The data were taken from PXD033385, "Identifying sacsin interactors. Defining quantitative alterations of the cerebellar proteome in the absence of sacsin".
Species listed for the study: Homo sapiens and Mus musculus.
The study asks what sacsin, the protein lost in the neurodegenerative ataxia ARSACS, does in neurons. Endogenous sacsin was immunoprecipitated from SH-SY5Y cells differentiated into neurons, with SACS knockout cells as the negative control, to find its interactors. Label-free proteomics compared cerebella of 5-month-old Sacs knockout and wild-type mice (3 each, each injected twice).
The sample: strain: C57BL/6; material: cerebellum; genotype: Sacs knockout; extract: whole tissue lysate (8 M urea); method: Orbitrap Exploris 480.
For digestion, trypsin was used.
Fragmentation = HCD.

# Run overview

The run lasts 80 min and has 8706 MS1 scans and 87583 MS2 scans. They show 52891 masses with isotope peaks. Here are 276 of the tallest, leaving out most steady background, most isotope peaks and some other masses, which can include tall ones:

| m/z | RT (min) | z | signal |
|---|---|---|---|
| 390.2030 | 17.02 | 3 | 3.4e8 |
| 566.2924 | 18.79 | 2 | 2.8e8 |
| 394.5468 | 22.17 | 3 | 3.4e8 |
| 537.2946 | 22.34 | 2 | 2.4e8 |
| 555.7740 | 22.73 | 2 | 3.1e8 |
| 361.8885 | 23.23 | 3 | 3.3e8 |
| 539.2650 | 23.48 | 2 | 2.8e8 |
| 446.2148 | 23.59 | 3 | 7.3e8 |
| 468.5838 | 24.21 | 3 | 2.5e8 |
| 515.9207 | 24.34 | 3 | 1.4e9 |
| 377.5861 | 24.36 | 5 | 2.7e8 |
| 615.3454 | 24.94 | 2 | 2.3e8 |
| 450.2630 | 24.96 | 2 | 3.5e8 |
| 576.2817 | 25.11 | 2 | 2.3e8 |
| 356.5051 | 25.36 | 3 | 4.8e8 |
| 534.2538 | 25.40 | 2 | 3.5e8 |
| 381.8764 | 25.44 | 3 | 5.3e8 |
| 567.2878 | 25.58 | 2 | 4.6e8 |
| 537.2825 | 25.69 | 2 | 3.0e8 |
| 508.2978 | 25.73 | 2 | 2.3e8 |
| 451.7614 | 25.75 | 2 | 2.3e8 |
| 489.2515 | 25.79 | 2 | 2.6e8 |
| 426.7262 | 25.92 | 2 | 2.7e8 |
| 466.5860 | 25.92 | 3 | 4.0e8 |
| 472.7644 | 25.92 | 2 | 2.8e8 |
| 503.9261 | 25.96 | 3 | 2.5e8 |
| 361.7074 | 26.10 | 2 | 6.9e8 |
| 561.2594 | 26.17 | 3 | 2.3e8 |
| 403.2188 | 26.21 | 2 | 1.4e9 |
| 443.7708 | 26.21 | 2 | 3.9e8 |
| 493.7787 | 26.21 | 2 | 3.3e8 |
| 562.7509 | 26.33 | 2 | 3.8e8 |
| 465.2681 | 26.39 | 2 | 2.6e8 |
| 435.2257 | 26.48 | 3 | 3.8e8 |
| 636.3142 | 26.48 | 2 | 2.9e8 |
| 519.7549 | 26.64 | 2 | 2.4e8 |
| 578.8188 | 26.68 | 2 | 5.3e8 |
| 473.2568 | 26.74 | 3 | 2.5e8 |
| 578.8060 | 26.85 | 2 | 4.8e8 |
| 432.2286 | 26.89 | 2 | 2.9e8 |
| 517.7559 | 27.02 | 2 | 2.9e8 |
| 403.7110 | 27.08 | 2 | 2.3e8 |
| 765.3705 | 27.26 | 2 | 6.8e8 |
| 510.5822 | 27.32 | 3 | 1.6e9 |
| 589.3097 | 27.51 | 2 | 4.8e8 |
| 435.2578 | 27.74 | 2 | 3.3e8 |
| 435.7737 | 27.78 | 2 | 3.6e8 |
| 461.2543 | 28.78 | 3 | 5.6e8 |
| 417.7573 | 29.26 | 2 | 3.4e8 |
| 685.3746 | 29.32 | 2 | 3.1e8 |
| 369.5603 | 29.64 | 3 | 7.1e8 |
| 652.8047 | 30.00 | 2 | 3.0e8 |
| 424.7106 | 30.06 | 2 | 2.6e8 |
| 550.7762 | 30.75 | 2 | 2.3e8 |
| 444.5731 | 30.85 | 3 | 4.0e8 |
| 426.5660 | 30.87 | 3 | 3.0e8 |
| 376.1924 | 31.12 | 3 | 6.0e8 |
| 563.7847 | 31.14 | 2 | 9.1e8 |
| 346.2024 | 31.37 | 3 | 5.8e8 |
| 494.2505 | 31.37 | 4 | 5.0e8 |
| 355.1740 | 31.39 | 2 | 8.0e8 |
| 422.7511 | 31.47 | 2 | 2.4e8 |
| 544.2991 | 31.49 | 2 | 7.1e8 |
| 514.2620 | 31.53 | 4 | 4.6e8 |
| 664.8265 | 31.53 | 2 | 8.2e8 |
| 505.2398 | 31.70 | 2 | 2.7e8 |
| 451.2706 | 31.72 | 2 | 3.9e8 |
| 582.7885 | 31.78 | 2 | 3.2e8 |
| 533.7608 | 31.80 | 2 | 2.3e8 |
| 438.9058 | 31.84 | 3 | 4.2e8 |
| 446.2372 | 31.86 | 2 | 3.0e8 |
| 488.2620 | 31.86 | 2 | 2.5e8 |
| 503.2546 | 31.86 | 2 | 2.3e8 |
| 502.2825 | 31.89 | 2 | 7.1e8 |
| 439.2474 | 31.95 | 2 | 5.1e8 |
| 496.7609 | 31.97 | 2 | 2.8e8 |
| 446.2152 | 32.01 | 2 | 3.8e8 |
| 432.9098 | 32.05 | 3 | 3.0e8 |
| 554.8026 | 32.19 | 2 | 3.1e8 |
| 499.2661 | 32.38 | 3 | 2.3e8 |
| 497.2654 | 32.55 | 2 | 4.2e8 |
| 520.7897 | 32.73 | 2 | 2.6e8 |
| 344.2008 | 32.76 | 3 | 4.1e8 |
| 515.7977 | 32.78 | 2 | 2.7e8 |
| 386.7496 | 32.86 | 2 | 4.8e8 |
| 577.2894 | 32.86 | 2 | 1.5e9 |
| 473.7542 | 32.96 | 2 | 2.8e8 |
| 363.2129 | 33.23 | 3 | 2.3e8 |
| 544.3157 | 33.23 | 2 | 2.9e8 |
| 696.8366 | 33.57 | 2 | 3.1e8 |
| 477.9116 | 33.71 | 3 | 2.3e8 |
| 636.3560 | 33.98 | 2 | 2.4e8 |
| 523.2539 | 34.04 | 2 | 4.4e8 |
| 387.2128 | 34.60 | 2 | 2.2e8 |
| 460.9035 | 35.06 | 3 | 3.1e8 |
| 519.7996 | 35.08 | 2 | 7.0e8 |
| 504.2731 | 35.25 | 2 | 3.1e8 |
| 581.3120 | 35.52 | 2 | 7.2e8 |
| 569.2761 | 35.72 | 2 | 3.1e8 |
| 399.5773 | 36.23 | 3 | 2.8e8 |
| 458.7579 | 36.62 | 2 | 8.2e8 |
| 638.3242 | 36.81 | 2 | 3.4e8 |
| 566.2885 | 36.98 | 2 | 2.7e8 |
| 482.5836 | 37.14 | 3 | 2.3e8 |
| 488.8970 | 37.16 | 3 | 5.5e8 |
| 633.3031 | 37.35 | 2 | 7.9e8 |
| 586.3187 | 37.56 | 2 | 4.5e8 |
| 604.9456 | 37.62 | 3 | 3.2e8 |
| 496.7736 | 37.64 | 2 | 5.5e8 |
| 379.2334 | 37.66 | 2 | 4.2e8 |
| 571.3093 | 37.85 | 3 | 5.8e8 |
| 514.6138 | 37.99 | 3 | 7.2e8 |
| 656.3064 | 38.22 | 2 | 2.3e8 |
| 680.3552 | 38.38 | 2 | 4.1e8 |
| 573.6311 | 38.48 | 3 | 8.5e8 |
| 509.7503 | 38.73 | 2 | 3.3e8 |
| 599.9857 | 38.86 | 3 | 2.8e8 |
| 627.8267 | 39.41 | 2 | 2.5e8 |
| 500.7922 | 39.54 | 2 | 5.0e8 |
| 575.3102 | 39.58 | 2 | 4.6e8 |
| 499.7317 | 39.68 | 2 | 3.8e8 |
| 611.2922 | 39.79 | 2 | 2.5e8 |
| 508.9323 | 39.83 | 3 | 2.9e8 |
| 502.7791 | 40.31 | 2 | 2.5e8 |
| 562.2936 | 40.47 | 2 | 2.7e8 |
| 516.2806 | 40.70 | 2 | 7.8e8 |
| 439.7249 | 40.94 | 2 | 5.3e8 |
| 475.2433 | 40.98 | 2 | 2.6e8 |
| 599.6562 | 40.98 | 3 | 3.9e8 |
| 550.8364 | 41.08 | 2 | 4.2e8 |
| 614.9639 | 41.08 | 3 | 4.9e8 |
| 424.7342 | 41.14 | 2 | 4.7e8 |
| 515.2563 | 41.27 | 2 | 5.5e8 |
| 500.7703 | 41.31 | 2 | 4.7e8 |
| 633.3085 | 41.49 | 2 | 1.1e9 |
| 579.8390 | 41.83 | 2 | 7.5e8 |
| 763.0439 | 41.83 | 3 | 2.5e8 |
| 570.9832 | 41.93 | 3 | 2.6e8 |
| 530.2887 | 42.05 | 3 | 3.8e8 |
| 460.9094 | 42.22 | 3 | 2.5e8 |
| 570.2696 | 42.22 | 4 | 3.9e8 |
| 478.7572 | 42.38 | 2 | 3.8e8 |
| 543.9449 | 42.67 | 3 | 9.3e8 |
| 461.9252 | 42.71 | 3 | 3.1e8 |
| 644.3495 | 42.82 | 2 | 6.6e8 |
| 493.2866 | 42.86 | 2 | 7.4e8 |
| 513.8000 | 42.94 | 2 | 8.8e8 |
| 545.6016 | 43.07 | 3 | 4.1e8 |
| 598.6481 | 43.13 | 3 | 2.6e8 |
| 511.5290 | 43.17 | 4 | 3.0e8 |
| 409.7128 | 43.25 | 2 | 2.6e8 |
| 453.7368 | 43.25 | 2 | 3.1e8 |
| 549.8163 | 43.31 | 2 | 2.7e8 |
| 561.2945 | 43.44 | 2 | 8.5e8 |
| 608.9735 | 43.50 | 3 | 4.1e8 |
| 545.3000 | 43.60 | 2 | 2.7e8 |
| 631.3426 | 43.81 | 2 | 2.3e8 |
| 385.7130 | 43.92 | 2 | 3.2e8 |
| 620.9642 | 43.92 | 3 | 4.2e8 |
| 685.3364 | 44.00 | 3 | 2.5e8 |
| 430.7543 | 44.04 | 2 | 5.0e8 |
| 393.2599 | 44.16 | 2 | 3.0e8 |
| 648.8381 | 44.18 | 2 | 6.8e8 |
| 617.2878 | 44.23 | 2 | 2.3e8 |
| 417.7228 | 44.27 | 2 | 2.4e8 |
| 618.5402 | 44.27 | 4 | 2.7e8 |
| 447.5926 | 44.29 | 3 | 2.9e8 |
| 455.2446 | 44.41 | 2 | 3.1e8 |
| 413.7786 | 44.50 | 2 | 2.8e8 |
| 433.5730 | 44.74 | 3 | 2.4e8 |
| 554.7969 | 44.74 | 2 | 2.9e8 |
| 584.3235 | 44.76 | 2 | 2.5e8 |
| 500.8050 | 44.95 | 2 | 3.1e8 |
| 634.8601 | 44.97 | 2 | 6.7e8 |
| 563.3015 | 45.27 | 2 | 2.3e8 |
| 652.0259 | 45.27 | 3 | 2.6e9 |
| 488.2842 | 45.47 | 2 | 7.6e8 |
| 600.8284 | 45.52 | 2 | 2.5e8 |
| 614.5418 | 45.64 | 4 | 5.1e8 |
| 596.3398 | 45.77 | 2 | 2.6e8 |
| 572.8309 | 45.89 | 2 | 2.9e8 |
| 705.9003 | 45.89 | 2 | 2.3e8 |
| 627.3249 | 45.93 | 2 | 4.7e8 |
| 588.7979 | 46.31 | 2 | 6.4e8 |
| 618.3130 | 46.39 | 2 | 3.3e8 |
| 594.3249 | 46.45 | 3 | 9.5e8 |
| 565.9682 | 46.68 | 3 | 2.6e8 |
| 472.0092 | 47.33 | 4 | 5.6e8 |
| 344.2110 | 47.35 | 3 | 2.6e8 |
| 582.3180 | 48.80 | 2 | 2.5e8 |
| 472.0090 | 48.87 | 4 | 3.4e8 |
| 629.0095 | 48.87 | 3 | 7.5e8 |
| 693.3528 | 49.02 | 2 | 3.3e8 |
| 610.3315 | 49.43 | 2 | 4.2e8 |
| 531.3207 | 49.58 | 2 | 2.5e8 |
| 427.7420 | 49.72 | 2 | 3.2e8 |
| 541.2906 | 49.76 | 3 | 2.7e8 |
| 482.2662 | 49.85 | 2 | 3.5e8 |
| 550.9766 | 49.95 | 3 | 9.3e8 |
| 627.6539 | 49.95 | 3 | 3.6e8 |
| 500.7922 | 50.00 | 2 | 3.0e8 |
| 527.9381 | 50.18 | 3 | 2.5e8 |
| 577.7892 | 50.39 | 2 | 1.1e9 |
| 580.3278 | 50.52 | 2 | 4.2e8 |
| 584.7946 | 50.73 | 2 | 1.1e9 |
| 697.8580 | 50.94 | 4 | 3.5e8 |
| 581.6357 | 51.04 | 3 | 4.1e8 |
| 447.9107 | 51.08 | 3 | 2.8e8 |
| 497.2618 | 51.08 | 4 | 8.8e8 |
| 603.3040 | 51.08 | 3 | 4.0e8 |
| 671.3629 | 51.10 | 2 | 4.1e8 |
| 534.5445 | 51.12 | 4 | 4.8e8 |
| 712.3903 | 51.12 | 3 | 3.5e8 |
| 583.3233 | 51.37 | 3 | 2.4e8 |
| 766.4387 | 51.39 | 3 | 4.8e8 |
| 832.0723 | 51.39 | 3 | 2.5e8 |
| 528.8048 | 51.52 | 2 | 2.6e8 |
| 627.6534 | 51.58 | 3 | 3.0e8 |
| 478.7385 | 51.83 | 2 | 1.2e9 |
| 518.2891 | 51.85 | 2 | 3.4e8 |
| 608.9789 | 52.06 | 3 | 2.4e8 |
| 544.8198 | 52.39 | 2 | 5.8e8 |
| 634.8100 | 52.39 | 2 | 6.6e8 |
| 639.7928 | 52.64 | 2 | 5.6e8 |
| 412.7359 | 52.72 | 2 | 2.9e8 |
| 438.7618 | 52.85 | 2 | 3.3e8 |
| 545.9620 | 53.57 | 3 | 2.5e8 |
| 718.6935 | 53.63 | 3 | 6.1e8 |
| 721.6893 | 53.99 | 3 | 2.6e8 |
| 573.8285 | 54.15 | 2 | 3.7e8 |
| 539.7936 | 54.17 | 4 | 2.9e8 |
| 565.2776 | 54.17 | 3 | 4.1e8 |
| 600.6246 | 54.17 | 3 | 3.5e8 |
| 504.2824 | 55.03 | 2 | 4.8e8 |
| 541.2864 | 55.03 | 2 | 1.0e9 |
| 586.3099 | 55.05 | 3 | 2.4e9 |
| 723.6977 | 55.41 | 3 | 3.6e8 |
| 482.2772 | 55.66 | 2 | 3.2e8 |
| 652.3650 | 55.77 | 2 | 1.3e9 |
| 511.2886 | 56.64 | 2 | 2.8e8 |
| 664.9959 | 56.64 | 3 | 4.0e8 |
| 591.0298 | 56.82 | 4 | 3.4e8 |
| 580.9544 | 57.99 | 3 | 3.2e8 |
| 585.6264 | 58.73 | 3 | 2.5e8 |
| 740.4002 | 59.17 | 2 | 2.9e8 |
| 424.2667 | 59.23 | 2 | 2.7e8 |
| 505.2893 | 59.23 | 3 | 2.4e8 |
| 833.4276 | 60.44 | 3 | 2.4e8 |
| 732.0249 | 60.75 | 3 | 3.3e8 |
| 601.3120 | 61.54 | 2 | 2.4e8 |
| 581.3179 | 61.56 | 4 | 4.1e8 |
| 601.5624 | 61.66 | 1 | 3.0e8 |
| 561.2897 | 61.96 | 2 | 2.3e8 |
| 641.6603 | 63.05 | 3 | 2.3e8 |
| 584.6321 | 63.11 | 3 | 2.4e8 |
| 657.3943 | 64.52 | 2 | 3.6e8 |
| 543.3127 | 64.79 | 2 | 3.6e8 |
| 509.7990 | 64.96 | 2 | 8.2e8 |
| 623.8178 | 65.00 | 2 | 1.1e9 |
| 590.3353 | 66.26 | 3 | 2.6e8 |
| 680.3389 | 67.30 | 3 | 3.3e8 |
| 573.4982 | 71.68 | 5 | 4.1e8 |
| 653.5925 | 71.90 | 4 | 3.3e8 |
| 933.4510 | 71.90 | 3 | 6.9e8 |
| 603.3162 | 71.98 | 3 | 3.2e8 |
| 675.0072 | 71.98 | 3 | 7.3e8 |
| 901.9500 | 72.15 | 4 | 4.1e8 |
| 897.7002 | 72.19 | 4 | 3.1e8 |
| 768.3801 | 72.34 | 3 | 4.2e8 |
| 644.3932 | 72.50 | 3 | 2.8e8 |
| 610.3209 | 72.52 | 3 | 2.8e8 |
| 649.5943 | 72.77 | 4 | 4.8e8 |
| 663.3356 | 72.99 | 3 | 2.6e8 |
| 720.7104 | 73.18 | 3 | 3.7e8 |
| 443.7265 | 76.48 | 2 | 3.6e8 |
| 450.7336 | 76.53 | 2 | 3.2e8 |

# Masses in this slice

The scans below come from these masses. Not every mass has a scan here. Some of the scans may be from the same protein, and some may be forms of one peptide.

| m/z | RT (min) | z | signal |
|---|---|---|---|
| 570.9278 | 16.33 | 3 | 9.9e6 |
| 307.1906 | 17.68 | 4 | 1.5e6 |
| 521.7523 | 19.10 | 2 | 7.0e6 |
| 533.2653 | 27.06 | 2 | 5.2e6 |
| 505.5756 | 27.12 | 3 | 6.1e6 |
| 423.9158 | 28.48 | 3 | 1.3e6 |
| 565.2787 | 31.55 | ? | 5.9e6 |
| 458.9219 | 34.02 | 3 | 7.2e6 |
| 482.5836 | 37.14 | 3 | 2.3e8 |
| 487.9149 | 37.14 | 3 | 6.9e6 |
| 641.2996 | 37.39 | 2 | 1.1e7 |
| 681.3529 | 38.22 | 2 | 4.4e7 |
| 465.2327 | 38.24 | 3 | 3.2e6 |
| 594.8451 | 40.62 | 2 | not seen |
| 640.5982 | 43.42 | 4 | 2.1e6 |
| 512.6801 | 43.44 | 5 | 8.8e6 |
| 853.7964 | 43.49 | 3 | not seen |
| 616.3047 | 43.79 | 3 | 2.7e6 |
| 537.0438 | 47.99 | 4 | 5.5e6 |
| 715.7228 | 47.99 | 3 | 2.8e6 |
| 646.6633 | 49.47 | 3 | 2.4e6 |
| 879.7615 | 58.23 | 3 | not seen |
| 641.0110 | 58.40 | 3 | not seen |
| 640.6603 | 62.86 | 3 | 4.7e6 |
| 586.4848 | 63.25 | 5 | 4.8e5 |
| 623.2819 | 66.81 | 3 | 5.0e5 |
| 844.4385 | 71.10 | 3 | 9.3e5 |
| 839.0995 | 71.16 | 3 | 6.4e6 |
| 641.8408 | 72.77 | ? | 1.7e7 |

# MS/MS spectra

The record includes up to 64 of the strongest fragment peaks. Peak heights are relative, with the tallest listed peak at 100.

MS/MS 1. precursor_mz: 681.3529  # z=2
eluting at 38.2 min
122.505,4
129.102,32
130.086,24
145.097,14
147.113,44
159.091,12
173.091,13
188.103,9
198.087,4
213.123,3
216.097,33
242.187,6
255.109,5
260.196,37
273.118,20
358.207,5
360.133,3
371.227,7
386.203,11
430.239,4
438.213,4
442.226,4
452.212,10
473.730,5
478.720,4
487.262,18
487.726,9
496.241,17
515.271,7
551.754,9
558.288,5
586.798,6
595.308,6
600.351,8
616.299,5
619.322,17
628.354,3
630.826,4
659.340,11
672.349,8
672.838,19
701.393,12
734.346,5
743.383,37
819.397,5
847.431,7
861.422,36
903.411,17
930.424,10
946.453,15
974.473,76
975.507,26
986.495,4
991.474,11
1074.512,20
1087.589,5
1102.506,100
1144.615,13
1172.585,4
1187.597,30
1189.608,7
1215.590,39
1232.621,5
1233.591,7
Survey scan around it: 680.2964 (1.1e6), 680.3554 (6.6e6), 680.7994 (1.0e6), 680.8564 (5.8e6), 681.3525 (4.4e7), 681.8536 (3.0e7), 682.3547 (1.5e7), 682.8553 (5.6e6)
Call: TAWRLDC(cam)AQLK
Match probability: 99%
From: 2',3'-cyclic-nucleotide 3'-phosphodiesterase (Cnp, P16330)
Fragment assignments:
129.102 y1-H2O
130.086 y1-NH3
145.097 a2
147.113 y1
159.091 immonium W
173.091 b2
242.187 y2-H2O
260.196 y2
360.133 int(C(cam)AQ)
371.227 y3-NH3
452.212 b7^2+
478.720 b8-H2O^2+
487.726 b8^2+
515.271 b4
551.754 b9^2+
586.798 y9-NH3^2+
595.308 y9^2+
619.322 y5
628.354 b5
630.826 y10^2+
672.349 p-H2O^2+
672.838 p-NH3^2+
734.346 y6
743.383 b6
847.431 y7
903.411 b7
1074.512 a9
1102.506 b9
1172.585 y9-NH3
1187.597 a10
1189.608 y9
1215.590 b10
Probably mixed in: NTGIIC(cam)TIGPASR (2+, m/z 680.36): b2 216.097, b3 273.118, b4 386.203, y4 430.239, y5 487.262, y7 701.393, y8 861.422, y10 1087.589, y11 1144.615

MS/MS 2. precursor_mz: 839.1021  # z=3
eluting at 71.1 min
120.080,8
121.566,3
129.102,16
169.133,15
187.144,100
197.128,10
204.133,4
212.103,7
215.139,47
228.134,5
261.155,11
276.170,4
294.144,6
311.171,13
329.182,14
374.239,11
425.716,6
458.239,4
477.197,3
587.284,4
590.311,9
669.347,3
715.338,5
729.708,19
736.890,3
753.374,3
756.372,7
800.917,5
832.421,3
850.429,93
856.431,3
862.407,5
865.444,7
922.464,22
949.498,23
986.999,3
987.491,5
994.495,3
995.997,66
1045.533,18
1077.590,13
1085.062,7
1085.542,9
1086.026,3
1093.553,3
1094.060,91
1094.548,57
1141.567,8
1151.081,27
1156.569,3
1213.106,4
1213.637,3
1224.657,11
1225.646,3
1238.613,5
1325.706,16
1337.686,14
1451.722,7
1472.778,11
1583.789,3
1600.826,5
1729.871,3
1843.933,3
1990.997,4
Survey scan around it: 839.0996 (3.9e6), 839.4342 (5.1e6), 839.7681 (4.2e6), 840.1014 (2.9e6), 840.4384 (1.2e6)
Call: TLNPVFNEQFTFKVPYSELGGK
Match probability: 99%
From: Synaptotagmin-1 (Syt1, P46096)
Fragment assignments:
120.080 immonium F
129.102 y1-H2O
187.144 a2
197.128 b2-H2O
204.133 y2
212.103 int(NP)
215.139 b2
228.134 int(LN)
261.155 y3
276.170 int(FK)
311.171 b3-H2O
329.182 b3
374.239 y4
425.716 y8^2+
458.239 int(NPVF)
477.197 int(PYSE)
587.284 int(PVFNE)
590.311 y6
715.338 int(PVFNEQ)
729.708 y19^3+
736.890 y13^2+
753.374 y7
800.917 y14^2+
832.421 y8-H2O
850.429 y8
856.431 y15-H2O^2+
865.444 y15^2+
922.464 y16^2+
949.498 y9
986.999 y17-H2O^2+
987.491 y17-NH3^2+
995.997 y17^2+
1045.533 y18^2+
1077.590 y10
1085.062 y19-H2O^2+
1085.542 y19-NH3^2+
1094.060 y19^2+
1151.081 y20^2+
1156.569 b20^2+
1224.657 y11
1325.706 y12
1472.778 y13
1583.789 y14-NH3
1600.826 y14
1729.871 y15
1843.933 y16
1990.997 y17

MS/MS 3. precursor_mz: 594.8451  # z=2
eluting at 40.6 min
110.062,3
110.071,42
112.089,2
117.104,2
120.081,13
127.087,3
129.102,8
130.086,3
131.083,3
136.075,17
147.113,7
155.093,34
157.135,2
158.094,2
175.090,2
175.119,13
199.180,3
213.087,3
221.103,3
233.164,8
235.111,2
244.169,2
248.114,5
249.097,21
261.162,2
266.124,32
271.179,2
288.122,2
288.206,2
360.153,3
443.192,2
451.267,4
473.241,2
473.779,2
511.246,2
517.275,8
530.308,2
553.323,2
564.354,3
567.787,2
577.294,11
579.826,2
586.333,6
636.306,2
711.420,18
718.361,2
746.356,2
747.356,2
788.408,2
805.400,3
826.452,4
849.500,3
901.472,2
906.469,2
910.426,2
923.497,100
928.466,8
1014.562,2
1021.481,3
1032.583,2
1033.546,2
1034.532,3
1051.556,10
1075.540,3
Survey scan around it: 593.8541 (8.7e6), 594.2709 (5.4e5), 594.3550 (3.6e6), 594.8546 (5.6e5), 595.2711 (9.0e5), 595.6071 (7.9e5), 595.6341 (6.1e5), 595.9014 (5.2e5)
Call: unidentified
Several fragments fit a peptide of similar m/z: HQPDFIYLR (2+, m/z 594.81): y1 175.119, b2 266.124, y3 451.267, y4 564.354, y5 711.420, y7 923.497, y8 1051.556

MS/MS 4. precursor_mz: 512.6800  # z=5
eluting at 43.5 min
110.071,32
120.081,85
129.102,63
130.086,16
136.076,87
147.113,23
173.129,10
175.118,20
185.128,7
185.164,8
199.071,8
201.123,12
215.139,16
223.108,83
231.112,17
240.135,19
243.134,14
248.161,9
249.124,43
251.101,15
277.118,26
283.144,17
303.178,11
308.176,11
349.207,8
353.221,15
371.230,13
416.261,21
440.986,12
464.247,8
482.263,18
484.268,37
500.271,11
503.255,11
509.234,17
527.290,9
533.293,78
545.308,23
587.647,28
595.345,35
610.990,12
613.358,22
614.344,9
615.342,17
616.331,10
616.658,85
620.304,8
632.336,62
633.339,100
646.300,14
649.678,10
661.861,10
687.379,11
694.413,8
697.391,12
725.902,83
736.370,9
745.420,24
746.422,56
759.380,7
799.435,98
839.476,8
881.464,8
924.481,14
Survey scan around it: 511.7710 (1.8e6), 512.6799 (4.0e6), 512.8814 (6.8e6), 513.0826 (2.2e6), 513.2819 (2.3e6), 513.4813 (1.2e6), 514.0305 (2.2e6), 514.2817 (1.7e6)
Call: EKLELVSYFGKRPPGVLHC(cam)TTK
Match probability: 99%
From: 2',3'-cyclic-nucleotide 3'-phosphodiesterase (Cnp, P16330)
Fragment assignments:
110.071 immonium H
120.081 immonium F
129.102 y1-H2O
130.086 y1-NH3
136.076 immonium Y
147.113 y1
215.139 int(LE-CO)
223.108 int(SY-CO)
240.135 b2-H2O
243.134 int(LE)
248.161 y2
251.101 int(SY)
349.207 y3
353.221 b3-H2O
371.230 b3
482.263 b4-H2O
484.268 b12^3+
500.271 b4
509.234 y4
533.293 y14^3+
587.647 y15^3+
595.345 b5-H2O
613.358 b5
616.658 y16^3+
633.339 y11^2+
646.300 y5
649.678 y17^3+
687.379 y18^3+
694.413 b6-H2O
697.391 y12^2+
725.902 b12^2+
759.380 y6
799.435 y14^2+
924.481 y16^2+

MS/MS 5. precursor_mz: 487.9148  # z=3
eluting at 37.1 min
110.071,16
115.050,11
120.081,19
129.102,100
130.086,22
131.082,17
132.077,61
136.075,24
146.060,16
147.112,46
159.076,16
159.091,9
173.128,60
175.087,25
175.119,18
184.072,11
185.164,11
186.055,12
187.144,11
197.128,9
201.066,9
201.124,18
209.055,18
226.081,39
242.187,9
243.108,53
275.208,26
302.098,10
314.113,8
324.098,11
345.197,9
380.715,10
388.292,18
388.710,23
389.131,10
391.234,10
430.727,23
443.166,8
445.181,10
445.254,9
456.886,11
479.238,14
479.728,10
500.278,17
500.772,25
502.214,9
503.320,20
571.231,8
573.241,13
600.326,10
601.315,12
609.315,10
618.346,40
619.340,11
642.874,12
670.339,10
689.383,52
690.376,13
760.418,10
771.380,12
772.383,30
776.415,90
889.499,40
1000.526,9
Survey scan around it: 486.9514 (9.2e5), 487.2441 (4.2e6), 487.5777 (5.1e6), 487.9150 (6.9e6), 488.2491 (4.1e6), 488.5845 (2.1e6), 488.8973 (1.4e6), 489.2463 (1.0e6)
Call: NQW(ox)QLSADDLKK
Match probability: 90%
From: 2',3'-cyclic-nucleotide 3'-phosphodiesterase (Cnp, P16330)
Fragment assignments:
129.102 y1-H2O
130.086 y1-NH3
131.082 int(SA-CO)
147.112 y1
159.076 int(SA)
159.091 immonium W
173.128 int(LS-CO)
201.124 int(LS)
226.081 b2-NH3
242.187 int(LK)
243.108 b2
275.208 y2
302.098 int(ADD)
345.197 y6^2+
388.292 y3
388.710 y7^2+
389.131 int(SADD)
445.181 b3
445.254 y8^2+
500.278 y9-H2O^2+
500.772 y9-NH3^2+
503.320 y4
573.241 b4
601.315 y5-NH3
618.346 y5
689.383 y6
776.415 y7
889.499 y8
1000.526 y9-NH3

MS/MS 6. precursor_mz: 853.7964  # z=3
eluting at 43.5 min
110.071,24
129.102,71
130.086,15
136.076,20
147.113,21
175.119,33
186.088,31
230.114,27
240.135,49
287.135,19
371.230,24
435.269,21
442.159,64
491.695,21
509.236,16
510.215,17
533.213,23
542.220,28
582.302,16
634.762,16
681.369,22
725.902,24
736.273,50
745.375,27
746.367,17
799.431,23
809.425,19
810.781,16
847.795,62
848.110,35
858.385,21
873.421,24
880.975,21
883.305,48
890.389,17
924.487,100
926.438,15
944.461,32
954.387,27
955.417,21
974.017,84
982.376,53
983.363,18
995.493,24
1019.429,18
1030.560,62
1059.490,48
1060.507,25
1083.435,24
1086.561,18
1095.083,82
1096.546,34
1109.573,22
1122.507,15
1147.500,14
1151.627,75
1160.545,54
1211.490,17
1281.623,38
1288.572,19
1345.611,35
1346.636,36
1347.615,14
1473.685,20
The same neutral mass as scan 4, in a different charge state and at about the same time. The peaks in common include scan 4's b3, b12^2+, y1, y4, y14^2+ and y16^2+.
Call: EKLELVSYFGKRPPGVLHC(cam)TTK
Match probability: 99%
From: 2',3'-cyclic-nucleotide 3'-phosphodiesterase (Cnp, P16330)
Fragment assignments:
110.071 immonium H
129.102 y1-H2O
130.086 y1-NH3
136.076 immonium Y
147.113 y1
240.135 b2-H2O
371.230 b3
509.236 y4
725.902 b12^2+
799.431 y14^2+
810.781 y21^3+
847.795 p-H2O^3+
848.110 p-NH3^3+
880.975 y15^2+
924.487 y16^2+
974.017 y17^2+
995.493 y9-NH3
1030.560 y18^2+
1086.561 y19-NH3^2+
1095.083 y19^2+
1109.573 b9
1151.627 y20^2+

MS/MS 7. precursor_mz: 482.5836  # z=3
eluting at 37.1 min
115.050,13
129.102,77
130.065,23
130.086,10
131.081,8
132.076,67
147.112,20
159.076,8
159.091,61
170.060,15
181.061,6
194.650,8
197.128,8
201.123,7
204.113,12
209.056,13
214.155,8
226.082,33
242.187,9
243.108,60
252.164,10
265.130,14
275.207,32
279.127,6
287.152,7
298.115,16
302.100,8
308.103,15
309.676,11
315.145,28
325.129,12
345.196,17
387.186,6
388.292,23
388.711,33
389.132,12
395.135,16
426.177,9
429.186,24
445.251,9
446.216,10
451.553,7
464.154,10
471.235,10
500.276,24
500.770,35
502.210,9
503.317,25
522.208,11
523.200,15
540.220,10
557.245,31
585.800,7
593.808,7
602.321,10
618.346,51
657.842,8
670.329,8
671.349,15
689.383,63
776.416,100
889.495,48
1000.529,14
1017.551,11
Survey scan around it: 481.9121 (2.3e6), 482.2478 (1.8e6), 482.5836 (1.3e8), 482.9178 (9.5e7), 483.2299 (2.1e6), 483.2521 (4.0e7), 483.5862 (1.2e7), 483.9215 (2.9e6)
Relative to scan 5, this peptide measures about 15.99 Da lighter. Shared peaks include scan 5's y4, y5, y6, y6^2+, y7, y7^2+, y8 and y8^2+. Shifted by that mass: that scan's b3 to 429.186, b4 to 557.245.
Call: NQWQLSADDLKK
Match probability: 99%
From: 2',3'-cyclic-nucleotide 3'-phosphodiesterase (Cnp, P16330)
Fragment assignments:
129.102 y1-H2O
130.086 y1-NH3
131.081 int(SA-CO)
147.112 y1
159.076 int(SA)
159.091 immonium W
194.650 y3^2+
201.123 int(LS)
226.082 b2-NH3
242.187 int(LK)
243.108 b2
252.164 y4^2+
275.207 y2
287.152 int(QW-CO)
302.100 int(ADD)
309.676 y5^2+
315.145 int(QW)
345.196 y6^2+
387.186 int(LSAD)
388.292 y3
388.711 y7^2+
389.132 int(SADD)
429.186 b3
445.251 y8^2+
500.276 y9-H2O^2+
500.770 y9-NH3^2+
503.317 y4
540.220 b4-NH3
557.245 b4
593.808 y10-NH3^2+
602.321 y10^2+
618.346 y5
657.842 y11-NH3^2+
670.329 b5
689.383 y6
776.416 y7
889.495 y8
1000.529 y9-NH3
1017.551 y9

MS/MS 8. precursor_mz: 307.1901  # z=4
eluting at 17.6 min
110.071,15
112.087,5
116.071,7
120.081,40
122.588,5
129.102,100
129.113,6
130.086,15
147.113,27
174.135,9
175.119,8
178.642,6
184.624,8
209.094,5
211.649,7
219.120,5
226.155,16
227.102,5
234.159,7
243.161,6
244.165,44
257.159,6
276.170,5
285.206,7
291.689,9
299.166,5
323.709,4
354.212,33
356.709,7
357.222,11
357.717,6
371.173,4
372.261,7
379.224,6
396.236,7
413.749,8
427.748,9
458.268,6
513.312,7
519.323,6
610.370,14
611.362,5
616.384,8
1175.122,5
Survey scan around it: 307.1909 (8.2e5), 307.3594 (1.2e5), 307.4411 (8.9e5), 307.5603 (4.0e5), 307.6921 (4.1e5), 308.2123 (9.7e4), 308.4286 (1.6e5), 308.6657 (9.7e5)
Call: RKVEPPFKPK
Match probability: 99%
From: Protein kinase C delta type (Prkcd, P28867)
Fragment assignments:
112.087 immonium R-NH3
120.081 immonium F
122.588 y2^2+
129.102 y1-H2O
129.113 a1
130.086 y1-NH3
147.113 y1
209.094 int(EP-H2O)
226.155 y2-H2O
227.102 int(EP)
244.165 y2
257.159 b4^2+
276.170 int(FK)
285.206 b2
354.212 b6^2+
357.222 y6^2+
372.261 y3
427.748 b7^2+
513.312 b4
519.323 y4
610.370 b5
616.384 y5

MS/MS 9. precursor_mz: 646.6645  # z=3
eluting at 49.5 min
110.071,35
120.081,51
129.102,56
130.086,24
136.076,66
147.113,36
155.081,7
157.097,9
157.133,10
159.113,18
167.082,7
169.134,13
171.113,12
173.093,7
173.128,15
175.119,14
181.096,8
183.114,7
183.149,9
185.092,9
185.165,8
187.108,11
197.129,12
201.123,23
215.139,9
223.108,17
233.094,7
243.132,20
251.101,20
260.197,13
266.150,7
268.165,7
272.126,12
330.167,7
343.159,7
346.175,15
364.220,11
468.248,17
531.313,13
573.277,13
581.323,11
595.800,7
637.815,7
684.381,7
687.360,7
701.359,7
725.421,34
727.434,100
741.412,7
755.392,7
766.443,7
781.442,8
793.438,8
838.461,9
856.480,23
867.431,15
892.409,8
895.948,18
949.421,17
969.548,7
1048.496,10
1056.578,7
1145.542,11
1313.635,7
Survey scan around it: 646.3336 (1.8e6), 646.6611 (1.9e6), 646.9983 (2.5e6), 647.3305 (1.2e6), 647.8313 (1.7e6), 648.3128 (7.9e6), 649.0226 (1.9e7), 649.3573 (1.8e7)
Call: SVIDPIPAPVGDSNVDSGAK
Match probability: 90%
From: Serine/threonine-protein kinase PAK 2 (Pak2, Q8CIN4)
Fragment assignments:
129.102 y1-H2O
130.086 y1-NH3
147.113 y1
159.113 a2
173.093 y4-NH3^2+
187.108 b2
201.123 y2-NH3
266.150 int(PAP)
268.165 int(APV)
272.126 int(VGD)
573.277 y12^2+
793.438 b8
867.431 y18-H2O^2+
892.409 y9
949.421 y10
1048.496 y11
1145.542 y12
1313.635 y14

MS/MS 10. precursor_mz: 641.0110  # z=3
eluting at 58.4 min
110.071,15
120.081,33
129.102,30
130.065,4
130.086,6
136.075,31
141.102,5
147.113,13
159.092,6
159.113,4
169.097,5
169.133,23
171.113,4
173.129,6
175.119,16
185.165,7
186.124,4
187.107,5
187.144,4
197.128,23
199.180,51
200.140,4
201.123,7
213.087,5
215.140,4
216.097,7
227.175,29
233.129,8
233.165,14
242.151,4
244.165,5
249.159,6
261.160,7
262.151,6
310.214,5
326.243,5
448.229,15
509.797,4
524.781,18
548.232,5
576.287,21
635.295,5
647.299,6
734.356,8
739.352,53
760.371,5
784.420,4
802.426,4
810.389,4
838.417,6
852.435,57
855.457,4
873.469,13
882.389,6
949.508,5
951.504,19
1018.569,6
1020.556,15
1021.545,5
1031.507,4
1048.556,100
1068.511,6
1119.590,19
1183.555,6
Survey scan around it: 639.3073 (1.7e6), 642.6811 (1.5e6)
Call: LIVSSSSQAPVIYQWSR
Match probability: 99%
From: Leucine-rich repeat LGI family member 3 (Lgi3, Q8K406)
Fragment assignments:
136.075 immonium Y
141.102 int(AP-CO)
159.092 immonium W
159.113 int(VS-CO)
169.097 int(AP)
169.133 int(PV-CO)
175.119 y1
187.107 int(VS)
197.128 int(PV)
199.180 a2
216.097 int(SQ)
227.175 b2
262.151 y2
310.214 int(PVI)
326.243 b3
448.229 y3
524.781 y8^2+
576.287 y4
739.352 y5
784.420 b8-H2O
802.426 b8
852.435 y6
855.457 b9-H2O
873.469 b9
951.504 y7
1048.556 y8
1119.590 y9

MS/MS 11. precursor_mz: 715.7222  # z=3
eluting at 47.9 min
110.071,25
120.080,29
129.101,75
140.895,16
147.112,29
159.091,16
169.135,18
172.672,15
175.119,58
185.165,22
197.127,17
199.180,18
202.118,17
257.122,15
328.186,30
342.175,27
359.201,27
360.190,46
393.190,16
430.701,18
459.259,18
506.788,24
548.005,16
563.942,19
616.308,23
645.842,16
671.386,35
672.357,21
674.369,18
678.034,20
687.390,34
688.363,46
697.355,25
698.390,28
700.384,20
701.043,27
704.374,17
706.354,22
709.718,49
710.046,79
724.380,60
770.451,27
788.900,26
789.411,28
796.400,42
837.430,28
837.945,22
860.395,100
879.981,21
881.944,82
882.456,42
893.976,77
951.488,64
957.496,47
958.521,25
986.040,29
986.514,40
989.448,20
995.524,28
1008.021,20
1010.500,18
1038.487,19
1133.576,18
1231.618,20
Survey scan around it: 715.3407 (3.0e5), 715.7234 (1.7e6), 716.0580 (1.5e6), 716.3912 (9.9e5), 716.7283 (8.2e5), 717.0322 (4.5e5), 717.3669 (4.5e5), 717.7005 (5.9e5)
Call: ILRWEGTRFSEVQALPSR
Match probability: 99%
From: Leucine-rich repeat LGI family member 3 (Lgi3, Q8K406)
Fragment assignments:
120.080 immonium F
159.091 immonium W
175.119 y1
199.180 a2
342.175 y3-NH3
359.201 y3
506.788 b8^2+
671.386 y6
688.363 b11^2+
698.390 b5
709.718 p-H2O^3+
710.046 p-NH3^3+
724.380 y13^2+
770.451 y7
788.900 y14^2+
837.430 b14^2+
881.944 y15^2+
882.456 y8-NH3
893.976 b15^2+
951.488 y16-NH3^2+
986.040 b17^2+
986.514 y9
995.524 b8-NH3
1008.021 y17-NH3^2+
1133.576 y10

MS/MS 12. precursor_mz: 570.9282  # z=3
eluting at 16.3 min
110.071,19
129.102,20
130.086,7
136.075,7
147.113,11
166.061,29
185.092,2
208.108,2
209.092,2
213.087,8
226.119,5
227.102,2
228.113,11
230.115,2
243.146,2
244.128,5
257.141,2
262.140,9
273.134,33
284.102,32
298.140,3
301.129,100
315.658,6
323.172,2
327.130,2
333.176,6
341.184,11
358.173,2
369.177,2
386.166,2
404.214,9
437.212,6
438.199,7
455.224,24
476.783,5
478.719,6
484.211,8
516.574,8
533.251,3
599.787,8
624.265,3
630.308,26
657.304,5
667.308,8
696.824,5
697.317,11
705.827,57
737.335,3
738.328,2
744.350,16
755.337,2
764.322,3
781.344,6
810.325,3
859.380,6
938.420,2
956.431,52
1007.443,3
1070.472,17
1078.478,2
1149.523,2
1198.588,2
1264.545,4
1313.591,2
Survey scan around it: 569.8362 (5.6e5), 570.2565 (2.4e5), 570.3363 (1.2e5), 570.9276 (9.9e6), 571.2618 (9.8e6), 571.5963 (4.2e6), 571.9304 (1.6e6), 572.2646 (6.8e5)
Call: YHPDKNPDNPEAADK
Match probability: 99%
From: DnaJ homolog subfamily C member 5 (Dnajc5, P60904)
Fragment assignments:
110.071 immonium H
129.102 y1-H2O
130.086 y1-NH3
136.075 immonium Y
147.113 y1
185.092 int(PD-CO)
209.092 int(PE-H2O)
213.087 int(PD)
227.102 int(PE)
243.146 int(KN)
244.128 y2-H2O
262.140 y2
273.134 a2
298.140 int(PEA)
301.129 b2
315.658 y6^2+
327.130 int(NPD)
333.176 y3
341.184 int(PDK)
358.173 int(DKN)
369.177 int(PEAA)
404.214 y4
455.224 int(PDKN)
478.719 y9^2+
484.211 b8^2+
516.574 y14^3+
533.251 y5
599.787 y11^2+
624.265 int(PDNPEA)
630.308 y6
657.304 y12^2+
667.308 int(PDKNPD)
696.824 y13-H2O^2+
697.317 y13-NH3^2+
705.827 y13^2+
737.335 b6-H2O
744.350 y7
859.380 y8
938.420 y9-H2O
956.431 y9
1070.472 y10
1313.591 y12

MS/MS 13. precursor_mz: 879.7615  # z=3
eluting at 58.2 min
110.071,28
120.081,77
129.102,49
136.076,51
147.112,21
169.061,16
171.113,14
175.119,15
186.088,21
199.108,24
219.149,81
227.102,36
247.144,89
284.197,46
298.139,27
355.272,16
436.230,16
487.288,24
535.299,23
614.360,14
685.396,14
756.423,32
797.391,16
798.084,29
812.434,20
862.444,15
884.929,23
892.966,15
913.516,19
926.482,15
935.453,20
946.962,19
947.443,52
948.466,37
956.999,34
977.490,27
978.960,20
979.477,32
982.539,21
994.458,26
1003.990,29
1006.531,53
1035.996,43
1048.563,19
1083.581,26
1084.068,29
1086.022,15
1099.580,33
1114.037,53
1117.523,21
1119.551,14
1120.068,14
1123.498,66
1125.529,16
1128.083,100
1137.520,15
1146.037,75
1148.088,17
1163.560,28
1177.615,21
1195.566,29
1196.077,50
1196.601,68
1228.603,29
Call: VFVGYNSTGAELRHWSDM(ox)LANPR with an M+1 precursor
Match probability: 70%
Other possibilities: VFVGYNSTGAELRHW(ox)SDMLANPR with an M+1 precursor (prob. 10%)
Same sequence; the site is what is uncertain.
From: Synaptotagmin-1 (Syt1, P46096)
Fragment assignments (top candidate):
110.071 immonium H
120.081 immonium F
136.076 immonium Y
175.119 y1
219.149 a2
247.144 b2
884.929 y15^2+
935.453 y16^2+
978.960 y17^2+
1003.990 y18-CH4SO^2+
1035.996 y18^2+
1114.037 y20-CH4SO^2+
1117.523 y19^2+
1125.529 b11
1137.520 y20-NH3^2+
1146.037 y20^2+
1195.566 y21^2+
1196.077 y21^2+ iso1

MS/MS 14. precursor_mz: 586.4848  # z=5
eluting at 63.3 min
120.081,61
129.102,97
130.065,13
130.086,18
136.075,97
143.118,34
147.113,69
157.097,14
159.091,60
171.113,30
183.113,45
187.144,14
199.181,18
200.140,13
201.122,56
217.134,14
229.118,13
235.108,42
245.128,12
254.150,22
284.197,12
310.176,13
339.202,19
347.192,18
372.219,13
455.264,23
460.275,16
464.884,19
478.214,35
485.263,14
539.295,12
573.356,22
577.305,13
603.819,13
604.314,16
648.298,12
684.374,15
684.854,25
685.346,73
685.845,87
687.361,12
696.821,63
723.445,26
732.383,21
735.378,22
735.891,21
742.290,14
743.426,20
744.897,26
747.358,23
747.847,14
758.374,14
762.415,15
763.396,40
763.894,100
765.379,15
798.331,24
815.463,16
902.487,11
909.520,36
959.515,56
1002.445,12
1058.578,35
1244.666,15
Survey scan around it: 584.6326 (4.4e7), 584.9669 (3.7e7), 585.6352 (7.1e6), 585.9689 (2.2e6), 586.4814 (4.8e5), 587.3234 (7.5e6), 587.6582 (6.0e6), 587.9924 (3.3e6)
Call: LIKDDFLQQNGYTPYDRFC(cam)PFYK
Match probability: 90%
From: V-type proton ATPase catalytic subunit A (Atp6v1a, P50516)
Fragment assignments:
120.081 immonium F
129.102 y1-H2O
130.086 y1-NH3
136.075 immonium Y
147.113 y1
199.181 a2
310.176 y2
464.884 y10^3+
648.298 y9^2+
696.821 y10^2+
732.383 b6

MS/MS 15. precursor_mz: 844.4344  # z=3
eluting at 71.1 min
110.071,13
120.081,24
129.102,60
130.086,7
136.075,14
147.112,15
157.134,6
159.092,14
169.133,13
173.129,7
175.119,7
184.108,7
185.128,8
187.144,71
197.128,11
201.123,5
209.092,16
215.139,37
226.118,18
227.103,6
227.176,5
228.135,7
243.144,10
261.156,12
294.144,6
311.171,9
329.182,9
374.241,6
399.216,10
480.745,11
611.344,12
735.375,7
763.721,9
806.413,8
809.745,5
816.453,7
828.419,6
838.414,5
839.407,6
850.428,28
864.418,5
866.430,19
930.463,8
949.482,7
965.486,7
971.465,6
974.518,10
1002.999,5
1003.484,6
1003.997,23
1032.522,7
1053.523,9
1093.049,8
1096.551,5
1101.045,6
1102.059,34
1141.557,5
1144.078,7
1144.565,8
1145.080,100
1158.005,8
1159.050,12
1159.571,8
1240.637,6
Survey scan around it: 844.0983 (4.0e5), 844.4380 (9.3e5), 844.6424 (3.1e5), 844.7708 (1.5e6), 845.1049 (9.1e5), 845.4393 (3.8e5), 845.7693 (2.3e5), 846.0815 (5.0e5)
Compared with scan 2, this peptide measures about 16.00 Da heavier. Recurring here: scan 2's b2, b3, y3 and y4. Shifted by that mass, divided by the ion's charge: scan 2's y8 to 866.430, y9 to 965.486, y16^2+ to 930.463, y17^2+ to 1003.997, y18^2+ to 1053.523.
Call: TLNPVFNEQFTFKVP(ox)YSELGGK
Match probability: 65%
From: Synaptotagmin-1 (Syt1, P46096), if the peptide is right
Fragment assignments:
120.081 immonium F
129.102 y1-H2O
130.086 y1-NH3
136.075 immonium Y
147.112 y1
187.144 a2
197.128 b2-H2O
215.139 b2
228.135 int(LN)
243.144 y5-H2O^2+
261.156 y3
311.171 b3-H2O
329.182 b3
374.241 y4
735.375 y7-H2O
866.430 y8
930.463 y16^2+
965.486 y9
1003.997 y17^2+
1053.523 y18^2+
1093.049 y19-H2O^2+
1102.059 y19^2+

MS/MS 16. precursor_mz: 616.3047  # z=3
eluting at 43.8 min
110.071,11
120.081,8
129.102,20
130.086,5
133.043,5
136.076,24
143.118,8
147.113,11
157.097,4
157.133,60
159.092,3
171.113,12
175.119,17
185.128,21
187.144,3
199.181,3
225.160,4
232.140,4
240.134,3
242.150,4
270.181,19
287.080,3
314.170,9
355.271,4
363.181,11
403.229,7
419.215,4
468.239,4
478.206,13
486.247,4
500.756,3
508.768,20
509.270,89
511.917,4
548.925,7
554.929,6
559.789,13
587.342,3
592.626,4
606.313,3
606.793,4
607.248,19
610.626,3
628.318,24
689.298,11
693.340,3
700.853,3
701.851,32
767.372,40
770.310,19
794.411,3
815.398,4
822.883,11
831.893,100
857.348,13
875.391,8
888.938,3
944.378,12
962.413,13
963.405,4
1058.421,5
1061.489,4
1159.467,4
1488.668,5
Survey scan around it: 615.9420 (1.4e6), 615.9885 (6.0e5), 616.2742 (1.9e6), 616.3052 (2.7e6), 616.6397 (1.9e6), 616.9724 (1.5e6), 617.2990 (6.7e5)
Call: AIEMFHFRGPSQVGDR
Match probability: 99%
From: Acyl-coenzyme A thioesterase 11 (Acot11, Q8VHQ9)
Fragment assignments:
110.071 immonium H
120.081 immonium F
157.133 a2
175.119 y1
185.128 b2
314.170 b3
511.917 y13^3+
554.929 y14^3+
559.789 y10^2+
592.626 y15^3+
610.626 p-NH3^3+
628.318 y11^2+
693.340 y12-NH3^2+
701.851 y12^2+
767.372 y13^2+
815.398 y8
822.883 y14-H2O^2+
831.893 y14^2+
Probably mixed in: VGLIGSC(cam)TNSSYEDMGR (3+, m/z 615.94): b2 157.097, y2 232.140, b3 270.181, y3 363.181, y4 478.206, y5 607.248, y6 770.310, y7 857.348, y8 944.378, y9 1058.421, y10 1159.467

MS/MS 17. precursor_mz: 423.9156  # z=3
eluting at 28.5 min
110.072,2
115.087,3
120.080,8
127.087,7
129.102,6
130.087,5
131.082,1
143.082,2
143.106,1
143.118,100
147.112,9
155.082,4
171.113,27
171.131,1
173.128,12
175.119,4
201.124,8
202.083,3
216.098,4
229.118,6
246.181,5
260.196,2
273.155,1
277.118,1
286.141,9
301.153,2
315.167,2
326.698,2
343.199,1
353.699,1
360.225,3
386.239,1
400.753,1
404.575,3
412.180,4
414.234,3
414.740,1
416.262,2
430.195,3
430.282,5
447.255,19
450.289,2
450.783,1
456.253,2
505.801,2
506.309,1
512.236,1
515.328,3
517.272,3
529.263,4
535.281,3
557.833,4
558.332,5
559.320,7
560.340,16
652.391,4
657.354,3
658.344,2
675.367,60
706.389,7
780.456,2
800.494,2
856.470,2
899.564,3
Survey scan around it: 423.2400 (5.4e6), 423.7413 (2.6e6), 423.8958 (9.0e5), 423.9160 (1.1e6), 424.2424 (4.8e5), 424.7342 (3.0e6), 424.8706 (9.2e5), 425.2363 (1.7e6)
Call: GPSQVGDRLVLK with an M+1 precursor
Match probability: 75%
From: Acyl-coenzyme A thioesterase 11 (Acot11, Q8VHQ9), if the peptide is right
Fragment assignments:
127.087 a2
129.102 y1-H2O
130.087 y1-NH3
147.112 y1
155.082 b2
260.196 y2
400.753 y7^2+
404.575 y11^3+
450.289 y8^2+
505.801 y9-NH3^2+
557.833 y10^2+
558.332 y10^2+ iso1
800.494 y7
899.564 y8

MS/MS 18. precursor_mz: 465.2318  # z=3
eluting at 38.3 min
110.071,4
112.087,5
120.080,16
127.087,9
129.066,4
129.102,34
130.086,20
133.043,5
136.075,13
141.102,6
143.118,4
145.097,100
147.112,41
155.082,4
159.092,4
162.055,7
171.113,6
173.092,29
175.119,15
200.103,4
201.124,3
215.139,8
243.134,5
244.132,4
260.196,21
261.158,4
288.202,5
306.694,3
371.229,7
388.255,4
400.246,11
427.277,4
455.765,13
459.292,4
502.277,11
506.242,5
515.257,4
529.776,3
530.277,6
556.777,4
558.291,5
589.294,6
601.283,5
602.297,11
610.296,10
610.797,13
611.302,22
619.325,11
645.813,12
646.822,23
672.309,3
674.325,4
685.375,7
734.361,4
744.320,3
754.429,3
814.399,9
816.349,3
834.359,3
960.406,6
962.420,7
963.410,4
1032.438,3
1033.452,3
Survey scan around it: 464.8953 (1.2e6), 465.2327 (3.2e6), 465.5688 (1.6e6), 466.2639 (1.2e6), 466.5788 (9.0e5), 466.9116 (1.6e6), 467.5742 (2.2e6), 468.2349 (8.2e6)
Relative to scan 1, the neutral mass is about 31.98 Da heavier. The peaks in common include that scan's b2, y1, y2 and y5. Shifted by that mass, divided by the ion's charge: scan 1's y9^2+ to 611.302, y10^2+ to 646.822.
Call: TAW(diox)RLDC(cam)AQLK
Match probability: 90%
From: 2',3'-cyclic-nucleotide 3'-phosphodiesterase (Cnp, P16330)
Fragment assignments:
112.087 immonium R-NH3
129.102 y1-H2O
130.086 y1-NH3
133.043 immonium C(cam)
145.097 a2
147.112 y1
155.082 b2-H2O
159.092 immonium W
173.092 b2
200.103 int(AQ)
260.196 y2
371.229 y3-NH3
388.255 y3
459.292 y4
502.277 y8^2+
602.297 y5-NH3
611.302 y9^2+
619.325 y5
646.822 y10^2+

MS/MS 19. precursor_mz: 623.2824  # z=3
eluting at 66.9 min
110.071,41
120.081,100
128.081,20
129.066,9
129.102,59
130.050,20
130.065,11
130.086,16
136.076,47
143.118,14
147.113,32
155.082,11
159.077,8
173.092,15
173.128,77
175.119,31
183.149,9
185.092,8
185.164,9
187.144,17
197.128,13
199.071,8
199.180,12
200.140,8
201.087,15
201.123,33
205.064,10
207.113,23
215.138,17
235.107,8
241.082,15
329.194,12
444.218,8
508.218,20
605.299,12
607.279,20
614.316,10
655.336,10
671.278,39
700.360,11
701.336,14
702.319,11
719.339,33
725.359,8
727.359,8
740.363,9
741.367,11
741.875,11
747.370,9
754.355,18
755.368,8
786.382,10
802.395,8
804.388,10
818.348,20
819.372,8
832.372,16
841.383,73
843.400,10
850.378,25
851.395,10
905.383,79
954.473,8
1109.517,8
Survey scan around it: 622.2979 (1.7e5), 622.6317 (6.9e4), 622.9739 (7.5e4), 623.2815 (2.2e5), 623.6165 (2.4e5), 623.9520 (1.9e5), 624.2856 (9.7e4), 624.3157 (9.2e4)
Call: TVGM(ox)LSNMISFYDM(ox)AR
Match probability: 98%
From: V-type proton ATPase catalytic subunit A (Atp6v1a, P50516)
Fragment assignments:
120.081 immonium F
136.076 immonium Y
173.128 a2
175.119 y1
201.123 b2
205.064 int(GM(ox))
207.113 int(SF-CO)
235.107 int(SF)
329.194 y3-CH4SO
444.218 y4-CH4SO
508.218 y4
605.299 b6
607.279 y5-CH4SO
655.336 b7-CH4SO
671.278 y5
719.339 b7
754.355 y6-CH4SO
786.382 b8-CH4SO
818.348 y6
832.372 b8-H2O
841.383 y7-CH4SO
850.378 b8
905.383 y7

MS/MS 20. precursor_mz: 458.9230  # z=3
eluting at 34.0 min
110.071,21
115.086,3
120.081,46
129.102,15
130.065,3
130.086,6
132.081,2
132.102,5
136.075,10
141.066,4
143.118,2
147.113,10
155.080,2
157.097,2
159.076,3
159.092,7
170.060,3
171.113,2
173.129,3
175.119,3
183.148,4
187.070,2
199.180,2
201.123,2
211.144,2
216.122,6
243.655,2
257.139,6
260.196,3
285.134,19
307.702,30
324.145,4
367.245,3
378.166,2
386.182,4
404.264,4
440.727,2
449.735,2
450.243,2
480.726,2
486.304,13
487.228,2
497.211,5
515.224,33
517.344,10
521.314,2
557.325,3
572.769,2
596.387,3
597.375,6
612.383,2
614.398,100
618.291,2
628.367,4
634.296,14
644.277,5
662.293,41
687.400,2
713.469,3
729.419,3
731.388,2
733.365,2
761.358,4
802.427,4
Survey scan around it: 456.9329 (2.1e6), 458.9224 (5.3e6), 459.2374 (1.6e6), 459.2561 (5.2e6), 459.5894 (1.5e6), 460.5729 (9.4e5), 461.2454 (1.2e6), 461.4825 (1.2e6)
Call: HFTEFVPLRTK
Match probability: 99%
From: V-type proton ATPase catalytic subunit A (Atp6v1a, P50516)
Fragment assignments:
110.071 immonium H
120.081 immonium F
129.102 y1-H2O
130.086 y1-NH3
147.113 y1
183.148 int(PL-CO)
211.144 int(PL)
257.139 a2
285.134 b2
307.702 y5^2+
367.245 int(PLR)
378.166 int(FTE)
386.182 b3
404.264 y3
487.228 a4
497.211 b4-H2O
515.224 b4
517.344 y4
596.387 y5-H2O
597.375 y5-NH3
614.398 y5
634.296 a5
644.277 b5-H2O
662.293 b5
713.469 y6
733.365 a6
761.358 b6

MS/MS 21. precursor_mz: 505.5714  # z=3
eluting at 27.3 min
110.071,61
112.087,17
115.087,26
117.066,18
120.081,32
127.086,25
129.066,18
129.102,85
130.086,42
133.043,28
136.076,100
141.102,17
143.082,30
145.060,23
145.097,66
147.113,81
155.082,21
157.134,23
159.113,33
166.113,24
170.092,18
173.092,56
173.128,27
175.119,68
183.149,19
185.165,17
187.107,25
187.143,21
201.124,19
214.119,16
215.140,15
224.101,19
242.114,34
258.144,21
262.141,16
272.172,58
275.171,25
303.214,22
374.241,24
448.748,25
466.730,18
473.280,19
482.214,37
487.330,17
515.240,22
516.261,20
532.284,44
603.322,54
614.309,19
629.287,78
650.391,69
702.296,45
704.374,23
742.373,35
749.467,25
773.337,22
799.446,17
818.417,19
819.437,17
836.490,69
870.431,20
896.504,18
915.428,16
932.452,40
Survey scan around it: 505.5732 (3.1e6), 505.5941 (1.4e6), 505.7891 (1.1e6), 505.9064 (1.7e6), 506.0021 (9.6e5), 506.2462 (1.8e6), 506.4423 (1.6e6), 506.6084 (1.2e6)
Call: RLDEDLAGYC(triox)RR
Match probability: 90%
From: 2',3'-cyclic-nucleotide 3'-phosphodiesterase (Cnp, P16330)
Fragment assignments:
112.087 immonium R-NH3
127.086 b2-NH3^2+
136.076 immonium Y
166.113 y2^2+
175.119 y1
482.214 y3
629.287 b5
702.296 y5
742.373 b6
773.337 y6
870.431 b8

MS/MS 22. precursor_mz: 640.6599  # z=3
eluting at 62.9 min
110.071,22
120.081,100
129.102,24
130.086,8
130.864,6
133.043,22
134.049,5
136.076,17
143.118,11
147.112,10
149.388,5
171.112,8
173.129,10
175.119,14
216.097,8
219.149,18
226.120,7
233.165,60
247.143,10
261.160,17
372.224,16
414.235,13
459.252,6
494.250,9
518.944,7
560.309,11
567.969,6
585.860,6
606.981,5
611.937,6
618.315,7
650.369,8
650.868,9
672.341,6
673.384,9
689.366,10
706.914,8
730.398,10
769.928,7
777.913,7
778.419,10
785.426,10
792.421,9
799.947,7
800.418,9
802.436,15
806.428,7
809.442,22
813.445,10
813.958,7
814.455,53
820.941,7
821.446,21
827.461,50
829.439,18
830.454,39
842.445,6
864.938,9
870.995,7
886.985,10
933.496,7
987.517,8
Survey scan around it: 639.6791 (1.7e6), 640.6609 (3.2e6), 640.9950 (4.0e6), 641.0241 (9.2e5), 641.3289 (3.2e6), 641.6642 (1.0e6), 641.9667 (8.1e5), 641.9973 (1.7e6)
Call: FVLSGANIMC(cam)PGLTSPGAK
Match probability: 99%
From: Malignant T-cell-amplified sequence 1 (Mcts1, Q9DB27) (or a close relative)
Fragment assignments:
120.081 immonium F
129.102 y1-H2O
130.086 y1-NH3
133.043 immonium C(cam)
147.112 y1
216.097 int(SGA)
219.149 a2
226.120 int(PGA)
247.143 b2
372.224 y4
414.235 y9^2+
459.252 y5
494.250 y10^2+
560.309 y6
672.341 b7-NH3
673.384 y7
689.366 b7
730.398 y8
785.426 b8-NH3
802.436 b8
809.442 y9-H2O
827.461 y9
933.496 b9

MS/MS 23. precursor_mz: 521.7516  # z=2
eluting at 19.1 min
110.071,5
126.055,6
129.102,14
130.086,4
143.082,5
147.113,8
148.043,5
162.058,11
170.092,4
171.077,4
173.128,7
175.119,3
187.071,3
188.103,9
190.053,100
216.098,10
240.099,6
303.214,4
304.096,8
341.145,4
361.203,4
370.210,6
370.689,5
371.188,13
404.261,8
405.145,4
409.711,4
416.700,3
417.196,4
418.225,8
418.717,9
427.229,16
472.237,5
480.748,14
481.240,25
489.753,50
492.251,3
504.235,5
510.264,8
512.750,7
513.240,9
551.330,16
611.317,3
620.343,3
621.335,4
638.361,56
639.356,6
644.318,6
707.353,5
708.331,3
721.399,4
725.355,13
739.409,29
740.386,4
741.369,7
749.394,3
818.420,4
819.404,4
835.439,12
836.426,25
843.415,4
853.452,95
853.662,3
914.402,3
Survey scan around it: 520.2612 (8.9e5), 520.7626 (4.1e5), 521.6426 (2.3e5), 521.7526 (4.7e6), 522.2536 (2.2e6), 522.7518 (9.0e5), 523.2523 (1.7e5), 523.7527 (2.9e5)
Call: (ac)-M(ox)NTSFTRK
Match probability: 99%
From: 2',3'-cyclic-nucleotide 3'-phosphodiesterase (Cnp, P16330)
Fragment assignments:
129.102 y1-H2O
130.086 y1-NH3
147.113 y1
162.058 a1
188.103 int(NT-CO)
190.053 b1
216.098 int(NT)
240.099 b2-CH4SO
303.214 y2
304.096 b2
341.145 b3-CH4SO
361.203 y6-H2O^2+
370.210 y6^2+
404.261 y3
405.145 b3
418.225 y7-H2O^2+
418.717 y7-NH3^2+
427.229 y7^2+
489.753 p-CH4SO^2+
512.750 p-H2O^2+
513.240 p-NH3^2+
551.330 y4
621.335 y5-NH3
638.361 y5
721.399 y6-H2O
739.409 y6
835.439 y7-H2O
836.426 y7-NH3
853.452 y7

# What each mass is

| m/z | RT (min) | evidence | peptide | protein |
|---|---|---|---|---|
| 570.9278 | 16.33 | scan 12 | YHPDKNPDNPEAADK | Dnajc5 |
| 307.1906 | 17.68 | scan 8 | RKVEPPFKPK | Prkcd |
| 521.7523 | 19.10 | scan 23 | (ac)-M(ox)NTSFTRK | Cnp |
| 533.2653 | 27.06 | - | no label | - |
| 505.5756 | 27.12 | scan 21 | RLDEDLAGYC(triox)RR | Cnp |
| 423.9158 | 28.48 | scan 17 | GPSQVGDRLVLK with an M+1 precursor (uncertain) | Acot11, if the peptide is right |
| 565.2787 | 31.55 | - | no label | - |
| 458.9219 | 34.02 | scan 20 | HFTEFVPLRTK | Atp6v1a |
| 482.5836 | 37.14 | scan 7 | NQWQLSADDLKK | Cnp |
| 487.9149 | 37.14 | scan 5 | NQW(ox)QLSADDLKK | Cnp |
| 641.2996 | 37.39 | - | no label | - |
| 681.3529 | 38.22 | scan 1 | TAWRLDC(cam)AQLK | Cnp |
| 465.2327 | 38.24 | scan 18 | TAW(diox)RLDC(cam)AQLK | Cnp |
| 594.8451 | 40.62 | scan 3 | no label | - |
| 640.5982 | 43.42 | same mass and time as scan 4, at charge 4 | EKLELVSYFGKRPPGVLHC(cam)TTK | Cnp |
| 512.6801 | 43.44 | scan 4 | EKLELVSYFGKRPPGVLHC(cam)TTK | Cnp |
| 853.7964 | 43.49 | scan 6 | EKLELVSYFGKRPPGVLHC(cam)TTK | Cnp |
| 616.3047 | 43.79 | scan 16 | AIEMFHFRGPSQVGDR | Acot11 |
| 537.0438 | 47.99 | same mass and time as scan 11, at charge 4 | ILRWEGTRFSEVQALPSR | Lgi3 |
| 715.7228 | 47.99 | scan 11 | ILRWEGTRFSEVQALPSR | Lgi3 |
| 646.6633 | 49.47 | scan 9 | SVIDPIPAPVGDSNVDSGAK | Pak2 |
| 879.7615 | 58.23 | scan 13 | VFVGYNSTGAELRHWSDM(ox)LANPR with an M+1 precursor (site uncertain) | Syt1 |
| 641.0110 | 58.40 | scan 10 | LIVSSSSQAPVIYQWSR | Lgi3 |
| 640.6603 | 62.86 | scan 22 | FVLSGANIMC(cam)PGLTSPGAK | Mcts1 (or a close relative) |
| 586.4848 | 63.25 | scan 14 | LIKDDFLQQNGYTPYDRFC(cam)PFYK | Atp6v1a |
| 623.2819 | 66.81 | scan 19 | TVGM(ox)LSNMISFYDM(ox)AR | Atp6v1a |
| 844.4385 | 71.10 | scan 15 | TLNPVFNEQFTFKVP(ox)YSELGGK (uncertain) | Syt1, if the peptide is right |
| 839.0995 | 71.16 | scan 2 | TLNPVFNEQFTFKVPYSELGGK | Syt1 |
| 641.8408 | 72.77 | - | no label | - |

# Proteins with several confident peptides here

- Scans 1, 4, 5, 6, 7, 18, 21 and 23: 5 peptides of 2',3'-cyclic-nucleotide 3'-phosphodiesterase (Cnp, P16330). These scans cover residues 1-8, 102-113, 151-161, 164-175 and 233-254 of its 420 residues.
- Scans 2 and 13: 2 peptides of Synaptotagmin-1 (Syt1, P46096). These scans cover residues 201-222 and 376-398 of its 421 residues. Scan 15 may belong here too.
- Scans 10 and 11: 2 peptides of Leucine-rich repeat LGI family member 3 (Lgi3, Q8K406). These scans cover residues 390-406 and 448-465 of its 548 residues.
- Scans 14, 19 and 20: 3 peptides of V-type proton ATPase catalytic subunit A (Atp6v1a, P50516). These scans cover residues 468-478 and 514-552 of its 617 residues.